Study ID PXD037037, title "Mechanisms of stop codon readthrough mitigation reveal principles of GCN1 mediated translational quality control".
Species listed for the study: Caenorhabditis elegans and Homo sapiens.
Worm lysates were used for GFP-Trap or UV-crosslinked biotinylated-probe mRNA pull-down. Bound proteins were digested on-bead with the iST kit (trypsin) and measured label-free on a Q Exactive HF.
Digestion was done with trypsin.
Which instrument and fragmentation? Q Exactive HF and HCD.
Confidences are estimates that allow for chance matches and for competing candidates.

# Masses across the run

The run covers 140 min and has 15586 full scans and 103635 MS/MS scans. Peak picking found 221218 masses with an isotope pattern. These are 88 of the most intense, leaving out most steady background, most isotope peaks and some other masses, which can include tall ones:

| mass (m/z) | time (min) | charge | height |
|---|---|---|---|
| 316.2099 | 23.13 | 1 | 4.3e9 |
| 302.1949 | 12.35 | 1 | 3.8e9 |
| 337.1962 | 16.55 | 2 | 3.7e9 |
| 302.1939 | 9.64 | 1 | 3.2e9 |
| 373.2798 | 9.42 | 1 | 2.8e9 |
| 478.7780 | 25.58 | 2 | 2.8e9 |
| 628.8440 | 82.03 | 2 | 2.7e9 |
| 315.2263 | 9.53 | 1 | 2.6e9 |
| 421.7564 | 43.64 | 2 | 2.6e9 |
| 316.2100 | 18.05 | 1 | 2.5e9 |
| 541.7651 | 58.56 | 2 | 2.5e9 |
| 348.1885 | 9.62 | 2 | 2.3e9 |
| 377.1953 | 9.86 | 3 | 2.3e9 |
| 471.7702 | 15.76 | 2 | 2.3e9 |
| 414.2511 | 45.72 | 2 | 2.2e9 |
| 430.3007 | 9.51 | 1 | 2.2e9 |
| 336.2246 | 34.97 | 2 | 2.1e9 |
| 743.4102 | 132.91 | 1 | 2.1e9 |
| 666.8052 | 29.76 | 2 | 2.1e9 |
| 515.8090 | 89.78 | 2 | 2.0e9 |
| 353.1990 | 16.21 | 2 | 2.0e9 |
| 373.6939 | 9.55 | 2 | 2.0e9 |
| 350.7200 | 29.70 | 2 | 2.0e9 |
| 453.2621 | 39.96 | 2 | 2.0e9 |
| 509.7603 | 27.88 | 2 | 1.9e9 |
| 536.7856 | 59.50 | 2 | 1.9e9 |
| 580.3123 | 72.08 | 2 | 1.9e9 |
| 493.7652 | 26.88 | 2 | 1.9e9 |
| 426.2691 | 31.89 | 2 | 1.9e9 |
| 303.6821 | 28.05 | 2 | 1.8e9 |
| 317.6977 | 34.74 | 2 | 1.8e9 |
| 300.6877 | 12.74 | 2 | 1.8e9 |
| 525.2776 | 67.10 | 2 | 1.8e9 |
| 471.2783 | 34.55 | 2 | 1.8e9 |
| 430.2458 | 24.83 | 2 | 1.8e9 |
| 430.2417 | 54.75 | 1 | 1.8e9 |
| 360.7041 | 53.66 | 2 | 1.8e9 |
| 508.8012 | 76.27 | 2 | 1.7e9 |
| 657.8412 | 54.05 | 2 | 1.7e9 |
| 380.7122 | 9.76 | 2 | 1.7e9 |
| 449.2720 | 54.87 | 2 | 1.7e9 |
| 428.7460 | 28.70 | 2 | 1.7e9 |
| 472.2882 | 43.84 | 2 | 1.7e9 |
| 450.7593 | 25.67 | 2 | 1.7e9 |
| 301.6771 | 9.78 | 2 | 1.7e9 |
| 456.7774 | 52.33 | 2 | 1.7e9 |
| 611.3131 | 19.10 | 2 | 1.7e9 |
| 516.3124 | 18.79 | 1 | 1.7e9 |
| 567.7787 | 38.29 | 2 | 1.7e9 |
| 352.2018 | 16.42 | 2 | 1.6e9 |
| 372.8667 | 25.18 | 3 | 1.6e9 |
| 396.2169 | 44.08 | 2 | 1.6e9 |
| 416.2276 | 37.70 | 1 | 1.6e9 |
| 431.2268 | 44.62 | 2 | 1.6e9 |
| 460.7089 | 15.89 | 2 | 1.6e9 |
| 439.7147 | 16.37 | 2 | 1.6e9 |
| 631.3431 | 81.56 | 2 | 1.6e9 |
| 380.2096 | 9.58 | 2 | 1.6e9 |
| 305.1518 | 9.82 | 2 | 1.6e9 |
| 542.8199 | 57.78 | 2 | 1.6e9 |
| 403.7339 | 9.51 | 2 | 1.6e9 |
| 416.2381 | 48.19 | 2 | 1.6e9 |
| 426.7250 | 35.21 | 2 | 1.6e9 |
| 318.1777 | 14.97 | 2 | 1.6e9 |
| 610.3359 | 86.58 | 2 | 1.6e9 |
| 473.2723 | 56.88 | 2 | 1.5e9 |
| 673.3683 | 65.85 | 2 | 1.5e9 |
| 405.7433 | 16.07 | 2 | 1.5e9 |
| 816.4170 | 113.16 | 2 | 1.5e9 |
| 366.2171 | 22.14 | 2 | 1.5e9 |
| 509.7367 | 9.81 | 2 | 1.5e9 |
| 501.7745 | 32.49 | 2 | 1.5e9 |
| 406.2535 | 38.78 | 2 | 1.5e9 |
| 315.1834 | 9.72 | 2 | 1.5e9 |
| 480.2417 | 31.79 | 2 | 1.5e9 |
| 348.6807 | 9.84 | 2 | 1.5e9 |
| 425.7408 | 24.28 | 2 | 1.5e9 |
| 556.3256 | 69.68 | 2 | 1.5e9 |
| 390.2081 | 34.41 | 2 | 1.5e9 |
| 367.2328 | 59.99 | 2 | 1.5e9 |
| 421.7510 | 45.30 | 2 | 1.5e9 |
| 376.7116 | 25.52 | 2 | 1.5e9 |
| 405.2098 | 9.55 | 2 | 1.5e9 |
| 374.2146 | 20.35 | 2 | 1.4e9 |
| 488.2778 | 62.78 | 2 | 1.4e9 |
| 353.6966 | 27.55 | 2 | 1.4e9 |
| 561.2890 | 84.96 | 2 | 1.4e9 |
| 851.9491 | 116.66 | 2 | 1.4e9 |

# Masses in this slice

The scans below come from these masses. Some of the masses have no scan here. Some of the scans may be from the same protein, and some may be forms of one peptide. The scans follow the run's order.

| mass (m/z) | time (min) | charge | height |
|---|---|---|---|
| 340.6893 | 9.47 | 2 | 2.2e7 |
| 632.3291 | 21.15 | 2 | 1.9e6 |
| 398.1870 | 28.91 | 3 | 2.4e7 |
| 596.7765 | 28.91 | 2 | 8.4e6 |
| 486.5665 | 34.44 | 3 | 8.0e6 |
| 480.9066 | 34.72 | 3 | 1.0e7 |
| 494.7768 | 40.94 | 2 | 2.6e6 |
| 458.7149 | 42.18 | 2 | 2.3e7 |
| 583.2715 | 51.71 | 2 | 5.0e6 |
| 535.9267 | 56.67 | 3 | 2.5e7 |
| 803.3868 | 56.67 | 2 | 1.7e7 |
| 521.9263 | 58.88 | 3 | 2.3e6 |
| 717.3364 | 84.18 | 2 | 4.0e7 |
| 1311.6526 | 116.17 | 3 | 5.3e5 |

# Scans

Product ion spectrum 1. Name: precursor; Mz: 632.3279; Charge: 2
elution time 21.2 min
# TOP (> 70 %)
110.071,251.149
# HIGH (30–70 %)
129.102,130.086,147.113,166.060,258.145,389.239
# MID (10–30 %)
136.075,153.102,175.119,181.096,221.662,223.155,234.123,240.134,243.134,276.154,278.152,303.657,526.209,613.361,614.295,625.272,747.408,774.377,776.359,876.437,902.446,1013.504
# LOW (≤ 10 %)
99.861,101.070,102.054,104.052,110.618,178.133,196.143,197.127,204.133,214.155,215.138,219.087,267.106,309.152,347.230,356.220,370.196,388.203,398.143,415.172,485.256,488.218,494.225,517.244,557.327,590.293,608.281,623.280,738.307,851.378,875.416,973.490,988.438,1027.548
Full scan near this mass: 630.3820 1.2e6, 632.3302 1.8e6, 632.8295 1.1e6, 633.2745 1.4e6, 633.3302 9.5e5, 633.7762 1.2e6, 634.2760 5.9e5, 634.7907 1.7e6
Interpretation: IHHEMQVLEK (firm, 99%)
Source protein: Mediator of RNA polymerase II transcription subunit 4 (MED4, Q9NPJ6, Homo sapiens)
Marked peaks: 110.07 -> Imm-H | 251.15 -> b2 | 147.11 -> y1 | 129.10 -> y1-H2O | 130.09 -> y1-NH3 | 389.24 -> y3 | 258.15 -> y2-H2O | 223.16 -> a2 | 243.13 -> LE internal | 276.15 -> y2 | 1013.50 -> y8 | 876.44 -> y7 | 776.36 -> b6 | 526.21 -> HEMQ internal | 747.41 -> y6 | 102.05 -> Imm-E | 267.11 -> HE internal | 388.20 -> b3 | 517.24 -> b4 | 875.42 -> b7 | 488.22 -> EMQV internal | 370.20 -> b3-H2O | 215.14 -> LE-CO internal | 104.05 -> Imm-M | 101.07 -> Imm-Q

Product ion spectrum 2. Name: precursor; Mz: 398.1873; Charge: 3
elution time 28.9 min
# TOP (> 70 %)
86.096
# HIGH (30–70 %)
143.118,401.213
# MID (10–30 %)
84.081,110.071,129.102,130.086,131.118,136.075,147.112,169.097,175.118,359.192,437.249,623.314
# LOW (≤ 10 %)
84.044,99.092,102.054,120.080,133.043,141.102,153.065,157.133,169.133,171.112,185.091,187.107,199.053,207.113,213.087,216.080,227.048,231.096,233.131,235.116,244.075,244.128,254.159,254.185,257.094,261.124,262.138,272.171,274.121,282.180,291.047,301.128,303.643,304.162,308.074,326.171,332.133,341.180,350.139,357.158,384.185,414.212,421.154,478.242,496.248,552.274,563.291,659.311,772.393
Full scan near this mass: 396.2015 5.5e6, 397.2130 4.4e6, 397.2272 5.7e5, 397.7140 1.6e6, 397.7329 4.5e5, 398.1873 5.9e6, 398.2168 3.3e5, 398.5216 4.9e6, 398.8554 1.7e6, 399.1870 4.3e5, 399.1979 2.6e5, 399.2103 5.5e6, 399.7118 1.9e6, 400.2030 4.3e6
Interpretation: LC[Carbamidomethyl]M[Oxidation]LYHPDK (firm, 99%)
Source protein: DnaJ homolog subfamily C member 11 (DNAJC11, Q9NVH1, Homo sapiens)
Marked peaks: 86.10 -> Imm-L/I | 359.19 -> y3 | 110.07 -> Imm-H | 136.08 -> Imm-Y | 84.08 -> Imm-K-NH3 | 147.11 -> y1 | 129.10 -> y1-H2O | 130.09 -> y1-NH3 | 133.04 -> Imm-C(cam) | 262.14 -> y2 | 414.21 -> LYH internal | 308.07 -> C[Carbamidomethyl]M[Oxidation] internal | 213.09 -> PD internal | 421.15 -> b3 | 478.24 -> y4-H2O | 357.16 -> b3-CH4SO | 772.39 -> y6 | 301.13 -> YH internal | 659.31 -> y5 | 341.18 -> y3-H2O | 235.12 -> HP internal | 496.25 -> y4 | 233.13 -> M[Oxidation]L-CO internal | 274.12 -> b2 | 261.12 -> M[Oxidation]L internal | 244.13 -> y2-H2O | 185.09 -> PD-CO internal

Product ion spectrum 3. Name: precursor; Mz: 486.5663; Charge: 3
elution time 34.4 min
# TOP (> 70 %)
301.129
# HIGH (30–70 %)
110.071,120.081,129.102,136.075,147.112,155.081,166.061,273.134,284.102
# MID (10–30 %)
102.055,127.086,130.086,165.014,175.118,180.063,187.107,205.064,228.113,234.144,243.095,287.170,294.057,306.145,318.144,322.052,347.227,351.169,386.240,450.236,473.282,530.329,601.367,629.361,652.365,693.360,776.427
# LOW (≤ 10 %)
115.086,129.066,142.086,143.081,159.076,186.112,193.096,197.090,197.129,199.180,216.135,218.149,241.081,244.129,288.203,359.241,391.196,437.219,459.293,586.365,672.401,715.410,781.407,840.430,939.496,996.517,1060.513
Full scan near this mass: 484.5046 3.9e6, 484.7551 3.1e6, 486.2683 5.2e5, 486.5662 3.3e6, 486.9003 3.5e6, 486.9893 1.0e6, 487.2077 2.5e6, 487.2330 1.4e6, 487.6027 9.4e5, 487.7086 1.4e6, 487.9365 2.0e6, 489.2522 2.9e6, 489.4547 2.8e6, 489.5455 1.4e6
Interpretation: YHPGYFGK[Carboxymethyl]VGM[Oxidation]K (fair, 75%)
Source protein: Large ribosomal subunit protein uL15 (RPL27A, P46776, Homo sapiens), if the peptide is right
Marked peaks: 301.13 -> b2 | 136.08 -> Imm-Y | 110.07 -> Imm-H | 120.08 -> Imm-F | 129.10 -> y1-H2O | 273.13 -> a2 | 147.11 -> y1 | 318.14 -> PGY internal | 130.09 -> y1-NH3 | 629.36 -> y6-CH4SO | 351.17 -> y3 | 693.36 -> y6 | 450.24 -> y4 | 386.24 -> y4-CH4SO | 776.43 -> y7-CH4SO | 287.17 -> y3-CH4SO | 996.52 -> y9-CH4SO | 840.43 -> y7 | 939.50 -> y8-CH4SO | 1060.51 -> y9 | 391.20 -> FGK[Carboxymethyl] internal

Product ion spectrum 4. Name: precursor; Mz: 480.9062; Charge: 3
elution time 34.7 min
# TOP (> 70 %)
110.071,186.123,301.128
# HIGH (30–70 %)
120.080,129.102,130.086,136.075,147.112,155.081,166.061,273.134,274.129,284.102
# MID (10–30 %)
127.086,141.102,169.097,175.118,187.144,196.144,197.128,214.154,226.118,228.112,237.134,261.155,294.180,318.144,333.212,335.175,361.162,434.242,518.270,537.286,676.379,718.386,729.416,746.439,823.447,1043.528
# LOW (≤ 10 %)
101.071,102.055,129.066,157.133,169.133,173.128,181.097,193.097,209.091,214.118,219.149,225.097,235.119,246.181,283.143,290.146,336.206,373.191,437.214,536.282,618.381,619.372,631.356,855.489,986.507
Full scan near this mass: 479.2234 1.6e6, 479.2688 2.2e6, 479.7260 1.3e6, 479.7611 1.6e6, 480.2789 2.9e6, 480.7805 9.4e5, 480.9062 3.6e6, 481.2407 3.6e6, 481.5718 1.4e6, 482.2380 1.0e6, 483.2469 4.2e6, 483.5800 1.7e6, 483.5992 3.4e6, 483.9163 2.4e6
Interpretation: YHPGYFGK[Carbamidomethyl]VGMK (fair, 75%)
Source protein: Large ribosomal subunit protein uL15 (RPL27A, P46776, Homo sapiens), if the peptide is right
Marked peaks: 301.13 -> b2 | 110.07 -> Imm-H | 129.10 -> y1-H2O | 147.11 -> y1 | 120.08 -> Imm-F | 136.08 -> Imm-Y | 130.09 -> y1-NH3 | 273.13 -> a2 | 676.38 -> y6 | 823.45 -> y7 | 318.14 -> y3-NH3 | 335.18 -> y3 | 434.24 -> y4 | 1043.53 -> y9 | 986.51 -> y8

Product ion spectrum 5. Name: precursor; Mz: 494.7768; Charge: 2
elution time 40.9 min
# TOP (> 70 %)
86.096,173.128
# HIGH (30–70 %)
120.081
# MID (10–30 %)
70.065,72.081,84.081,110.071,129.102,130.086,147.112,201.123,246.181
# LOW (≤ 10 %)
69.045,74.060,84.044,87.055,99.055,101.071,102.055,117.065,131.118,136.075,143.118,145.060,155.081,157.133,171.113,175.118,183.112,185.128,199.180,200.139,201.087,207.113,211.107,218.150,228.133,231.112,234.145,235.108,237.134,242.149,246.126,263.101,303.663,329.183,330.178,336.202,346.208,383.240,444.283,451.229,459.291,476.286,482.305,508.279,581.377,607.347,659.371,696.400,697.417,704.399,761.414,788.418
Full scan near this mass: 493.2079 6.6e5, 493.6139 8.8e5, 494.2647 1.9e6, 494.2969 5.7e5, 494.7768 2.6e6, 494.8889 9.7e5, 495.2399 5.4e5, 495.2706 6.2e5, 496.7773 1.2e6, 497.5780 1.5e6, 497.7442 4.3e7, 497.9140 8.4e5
Interpretation: LNGPVTM[Oxidation]LK (firm, 99%)
Source protein: Polypeptide N-acetylgalactosaminyltransferase 1 (GALNT1, Q10472, Homo sapiens)
Marked peaks: 86.10 -> Imm-L/I | 72.08 -> Imm-V | 147.11 -> y1 | 129.10 -> y1-H2O | 70.07 -> Imm-P | 84.08 -> Imm-K-NH3 | 130.09 -> y1-NH3 | 697.42 -> y7-CH4SO | 508.28 -> y4 | 228.13 -> b2 | 211.11 -> b2-NH3 | 761.41 -> y7 | 87.06 -> Imm-N | 444.28 -> y4-CH4SO | 74.06 -> Imm-T | 200.14 -> a2 | 607.35 -> y5 | 704.40 -> y6

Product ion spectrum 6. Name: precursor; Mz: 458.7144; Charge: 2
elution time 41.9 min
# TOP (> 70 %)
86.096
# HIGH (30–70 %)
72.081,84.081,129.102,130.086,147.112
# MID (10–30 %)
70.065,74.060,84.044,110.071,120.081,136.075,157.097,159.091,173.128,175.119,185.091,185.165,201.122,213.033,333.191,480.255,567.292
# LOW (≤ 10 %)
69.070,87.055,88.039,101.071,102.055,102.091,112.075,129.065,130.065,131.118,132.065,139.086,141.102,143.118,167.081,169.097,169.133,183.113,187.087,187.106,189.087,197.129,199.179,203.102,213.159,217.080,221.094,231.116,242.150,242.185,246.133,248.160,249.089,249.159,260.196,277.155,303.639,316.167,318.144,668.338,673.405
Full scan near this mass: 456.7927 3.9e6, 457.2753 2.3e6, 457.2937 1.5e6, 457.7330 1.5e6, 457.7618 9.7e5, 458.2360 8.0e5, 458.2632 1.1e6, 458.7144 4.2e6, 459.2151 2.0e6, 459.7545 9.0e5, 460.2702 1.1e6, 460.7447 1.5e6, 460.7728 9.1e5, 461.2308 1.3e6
Interpretation: M[Oxidation]TTSFWK (firm, 99%)
Source protein: Large ribosomal subunit protein bL35m (MRPL35, Q9NZE8, Homo sapiens)
Marked peaks: 147.11 -> y1 | 129.10 -> y1-H2O | 84.08 -> Imm-K-NH3 | 130.09 -> y1-NH3 | 120.08 -> Imm-F | 159.09 -> Imm-W | 74.06 -> Imm-T | 333.19 -> y2 | 567.29 -> y4 | 480.26 -> y3 | 185.09 -> b2-CH4SO | 668.34 -> y5 | 249.09 -> b2 | 221.09 -> a2 | 316.17 -> y2-NH3

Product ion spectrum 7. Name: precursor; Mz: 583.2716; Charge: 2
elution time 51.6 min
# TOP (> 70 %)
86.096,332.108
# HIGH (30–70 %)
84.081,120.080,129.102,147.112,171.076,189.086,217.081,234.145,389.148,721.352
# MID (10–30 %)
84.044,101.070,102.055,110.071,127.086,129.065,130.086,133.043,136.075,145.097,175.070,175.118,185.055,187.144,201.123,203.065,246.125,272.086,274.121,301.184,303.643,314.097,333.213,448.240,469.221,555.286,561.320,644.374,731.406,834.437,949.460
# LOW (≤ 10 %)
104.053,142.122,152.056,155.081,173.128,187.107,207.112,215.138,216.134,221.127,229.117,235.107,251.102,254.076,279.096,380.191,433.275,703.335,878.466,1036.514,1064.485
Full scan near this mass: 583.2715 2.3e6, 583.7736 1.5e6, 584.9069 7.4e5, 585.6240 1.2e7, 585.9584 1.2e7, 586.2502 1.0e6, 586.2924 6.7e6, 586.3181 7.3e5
Interpretation: TDDLC[Carbamidomethyl]LDVSK (firm, 99%)
Source protein: Polypeptide N-acetylgalactosaminyltransferase 1 (GALNT1, Q10472, Homo sapiens)
Marked peaks: 86.10 -> Imm-L/I | 332.11 -> b3 | 217.08 -> b2 | 129.10 -> y1-H2O | 84.08 -> Imm-K-NH3 | 189.09 -> a2 | 389.15 -> DLC[Carbamidomethyl] internal | 721.35 -> y6 | 234.15 -> y2 | 147.11 -> y1 | 130.09 -> y1-NH3 | 333.21 -> y3 | 448.24 -> y4 | 949.46 -> y8 | 133.04 -> Imm-C(cam) | 834.44 -> y7 | 561.32 -> y5 | 314.10 -> b3-H2O | 1064.49 -> y9 | 216.13 -> y2-H2O | 703.34 -> y6-H2O

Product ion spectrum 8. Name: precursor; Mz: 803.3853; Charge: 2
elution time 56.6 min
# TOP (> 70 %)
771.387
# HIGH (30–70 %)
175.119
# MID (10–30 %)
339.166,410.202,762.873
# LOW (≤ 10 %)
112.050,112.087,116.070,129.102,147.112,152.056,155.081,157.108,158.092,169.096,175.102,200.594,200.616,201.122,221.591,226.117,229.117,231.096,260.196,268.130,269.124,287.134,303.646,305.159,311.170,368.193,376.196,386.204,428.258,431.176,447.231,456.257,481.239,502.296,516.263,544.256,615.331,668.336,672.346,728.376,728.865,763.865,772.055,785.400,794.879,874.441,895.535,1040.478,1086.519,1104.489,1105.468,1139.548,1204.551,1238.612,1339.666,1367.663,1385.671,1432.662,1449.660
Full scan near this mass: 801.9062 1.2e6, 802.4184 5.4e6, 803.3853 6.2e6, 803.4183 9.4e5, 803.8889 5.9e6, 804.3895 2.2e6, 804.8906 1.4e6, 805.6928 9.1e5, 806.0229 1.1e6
Interpretation: RGLEM[Oxidation]EGWEVVER (good, 90%)
Source protein: DnaJ homolog subfamily C member 11 (DNAJC11, Q9NVH1, Homo sapiens)
Marked peaks: 771.39 -> precursor-CH4SO++ | 175.12 -> y1 | 502.30 -> y4 | 874.44 -> y7 | 1367.66 -> b12-CH4SO | 1040.48 -> b9-CH4SO | 287.13 -> y2-NH3 | 794.88 -> precursor-NH3++ | 157.11 -> y1-H2O | 456.26 -> b4 | 1104.49 -> b9 | 158.09 -> y1-NH3 | 1385.67 -> y12-CH4SO | 1086.52 -> y9-CH4SO | 386.20 -> y3-NH3 | 428.26 -> a4 | 668.34 -> b6-CH4SO | 1139.55 -> b10-CH4SO | 112.09 -> Imm-R-NH3 | 1238.61 -> b11-CH4SO | 1432.66 -> y12-NH3 | 1449.66 -> y12

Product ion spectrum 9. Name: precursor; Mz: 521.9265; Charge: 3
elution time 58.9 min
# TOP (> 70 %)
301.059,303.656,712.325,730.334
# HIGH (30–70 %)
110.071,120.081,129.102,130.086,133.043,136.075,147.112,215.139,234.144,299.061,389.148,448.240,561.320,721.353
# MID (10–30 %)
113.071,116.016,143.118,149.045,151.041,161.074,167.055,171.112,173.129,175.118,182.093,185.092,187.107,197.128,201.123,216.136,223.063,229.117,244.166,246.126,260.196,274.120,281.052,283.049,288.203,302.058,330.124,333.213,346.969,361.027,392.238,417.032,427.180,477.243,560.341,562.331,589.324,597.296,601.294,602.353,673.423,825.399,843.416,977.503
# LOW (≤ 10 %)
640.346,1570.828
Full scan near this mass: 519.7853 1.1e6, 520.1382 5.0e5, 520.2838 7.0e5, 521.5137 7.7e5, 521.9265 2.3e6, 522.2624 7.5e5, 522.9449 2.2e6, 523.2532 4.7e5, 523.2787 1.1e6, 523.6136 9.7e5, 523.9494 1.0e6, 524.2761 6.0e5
Compared with scan 7, the neutral mass is about 398.23 Da heavier. Recurring here: that scan's y1, y2, y3, y4, y5 and y6. Shifted by that mass: scan 7's b3 to 730.33 (b6 here).
Interpretation: EIRTDDLC[Carbamidomethyl]LDVSK (firm, 99%)
Source protein: Polypeptide N-acetylgalactosaminyltransferase 1 (GALNT1, Q10472, Homo sapiens)
Marked peaks: 730.33 -> b6 | 712.33 -> b6-H2O | 147.11 -> y1 | 129.10 -> y1-H2O | 133.04 -> Imm-C(cam) | 234.14 -> y2 | 561.32 -> y5 | 130.09 -> y1-NH3 | 721.35 -> y6 | 448.24 -> y4 | 389.15 -> DLC[Carbamidomethyl] internal | 215.14 -> a2 | 333.21 -> y3 | 597.30 -> b5-H2O | 843.42 -> b7 | 216.14 -> y2-H2O

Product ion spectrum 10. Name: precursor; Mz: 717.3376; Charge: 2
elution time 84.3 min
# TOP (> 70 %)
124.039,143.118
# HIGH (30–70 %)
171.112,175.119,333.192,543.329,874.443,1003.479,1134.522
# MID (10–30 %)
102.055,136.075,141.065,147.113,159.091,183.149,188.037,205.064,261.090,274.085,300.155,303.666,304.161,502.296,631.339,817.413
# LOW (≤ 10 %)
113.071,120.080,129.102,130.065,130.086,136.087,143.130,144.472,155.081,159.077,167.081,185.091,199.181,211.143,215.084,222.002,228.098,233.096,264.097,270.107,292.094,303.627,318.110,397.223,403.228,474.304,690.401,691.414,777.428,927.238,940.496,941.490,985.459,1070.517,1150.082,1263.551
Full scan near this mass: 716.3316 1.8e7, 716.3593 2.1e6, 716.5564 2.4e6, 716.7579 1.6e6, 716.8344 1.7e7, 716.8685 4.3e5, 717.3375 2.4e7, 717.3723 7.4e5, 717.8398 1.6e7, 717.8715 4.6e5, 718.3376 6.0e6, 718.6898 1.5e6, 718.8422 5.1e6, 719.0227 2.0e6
Compared with scan 8, this peptide measures about 172.10 Da lighter. Shared peaks include that scan's y1, y4 and y7.
Interpretation: GLEMEGWEVVER (firm, 99%)
Source protein: DnaJ homolog subfamily C member 11 (DNAJC11, Q9NVH1, Homo sapiens)
Marked peaks: 143.12 -> a2 | 171.11 -> b2 | 874.44 -> y7 | 1003.48 -> y8 | 175.12 -> y1 | 1134.52 -> y9 | 300.16 -> b3 | 159.09 -> Imm-W | 102.06 -> Imm-E | 631.34 -> y5 | 502.30 -> y4 | 261.09 -> EM internal | 817.41 -> y6 | 304.16 -> y2 | 233.10 -> EM-CO internal | 403.23 -> y3 | 318.11 -> MEG internal

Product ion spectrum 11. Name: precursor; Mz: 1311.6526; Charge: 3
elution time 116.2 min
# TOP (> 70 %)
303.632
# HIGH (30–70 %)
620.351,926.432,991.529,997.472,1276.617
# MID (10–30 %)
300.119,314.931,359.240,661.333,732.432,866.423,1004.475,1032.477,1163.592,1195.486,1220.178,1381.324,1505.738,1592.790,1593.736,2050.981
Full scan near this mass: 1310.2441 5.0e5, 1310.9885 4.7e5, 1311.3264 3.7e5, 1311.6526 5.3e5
Interpretation: MHISQSIEAPLTATDTAILSGSLSTQNGN[Deamidated]GGGSINFALR via the M+2 peak (tentative, 45%) / MHISQSIEAPLTATDTAILSGSLSTQNGNGGGSINFALR via the M+3 peak (speculative, 10%)
Source protein: DnaJ homolog subfamily C member 11 (DNAJC11, Q9NVH1, Homo sapiens), if the peptide is right
Marked peaks, assuming the first: 997.47 -> b9 | 926.43 -> b8 | 1276.62 -> y26++ | 991.53 -> y10 | 620.35 -> y5 | 1593.74 -> y16 | 359.24 -> y3 | 2050.98 -> y21 | 1163.59 -> y12

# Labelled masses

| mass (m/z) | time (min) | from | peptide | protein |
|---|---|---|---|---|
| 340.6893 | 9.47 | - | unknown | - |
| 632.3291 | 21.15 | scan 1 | IHHEMQVLEK | MED4 |
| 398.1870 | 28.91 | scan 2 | LC[Carbamidomethyl]M[Oxidation]LYHPDK | DNAJC11 |
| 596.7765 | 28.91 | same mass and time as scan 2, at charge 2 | LC[Carbamidomethyl]M[Oxidation]LYHPDK | DNAJC11 |
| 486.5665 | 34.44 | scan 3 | YHPGYFGK[Carboxymethyl]VGM[Oxidation]K (uncertain) | RPL27A, if the peptide is right |
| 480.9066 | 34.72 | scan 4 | YHPGYFGK[Carbamidomethyl]VGMK (uncertain) | RPL27A, if the peptide is right |
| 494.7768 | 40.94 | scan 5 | LNGPVTM[Oxidation]LK | GALNT1 |
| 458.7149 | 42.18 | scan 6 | M[Oxidation]TTSFWK | MRPL35 |
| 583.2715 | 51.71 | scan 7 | TDDLC[Carbamidomethyl]LDVSK | GALNT1 |
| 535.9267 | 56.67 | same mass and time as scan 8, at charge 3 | RGLEM[Oxidation]EGWEVVER | DNAJC11 |
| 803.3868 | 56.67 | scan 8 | RGLEM[Oxidation]EGWEVVER | DNAJC11 |
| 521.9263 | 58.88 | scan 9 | EIRTDDLC[Carbamidomethyl]LDVSK | GALNT1 |
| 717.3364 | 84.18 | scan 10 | GLEMEGWEVVER | DNAJC11 |
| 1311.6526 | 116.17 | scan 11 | MHISQSIEAPLTATDTAILSGSLSTQNGN[Deamidated]GGGSINFALR via the M+2 peak (only a guess) | DNAJC11, if the peptide is right |

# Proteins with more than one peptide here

- Scans 2, 8 and 10: 3 peptides of DnaJ homolog subfamily C member 11 (DNAJC11, Q9NVH1, Homo sapiens). These scans cover residues 37-45 and 84-96 of its 559 residues. Scan 11 may belong here too.
- Scans 5, 7 and 9: 3 peptides of Polypeptide N-acetylgalactosaminyltransferase 1 (GALNT1, Q10472, Homo sapiens). These scans cover residues 475-496 of its 559 residues.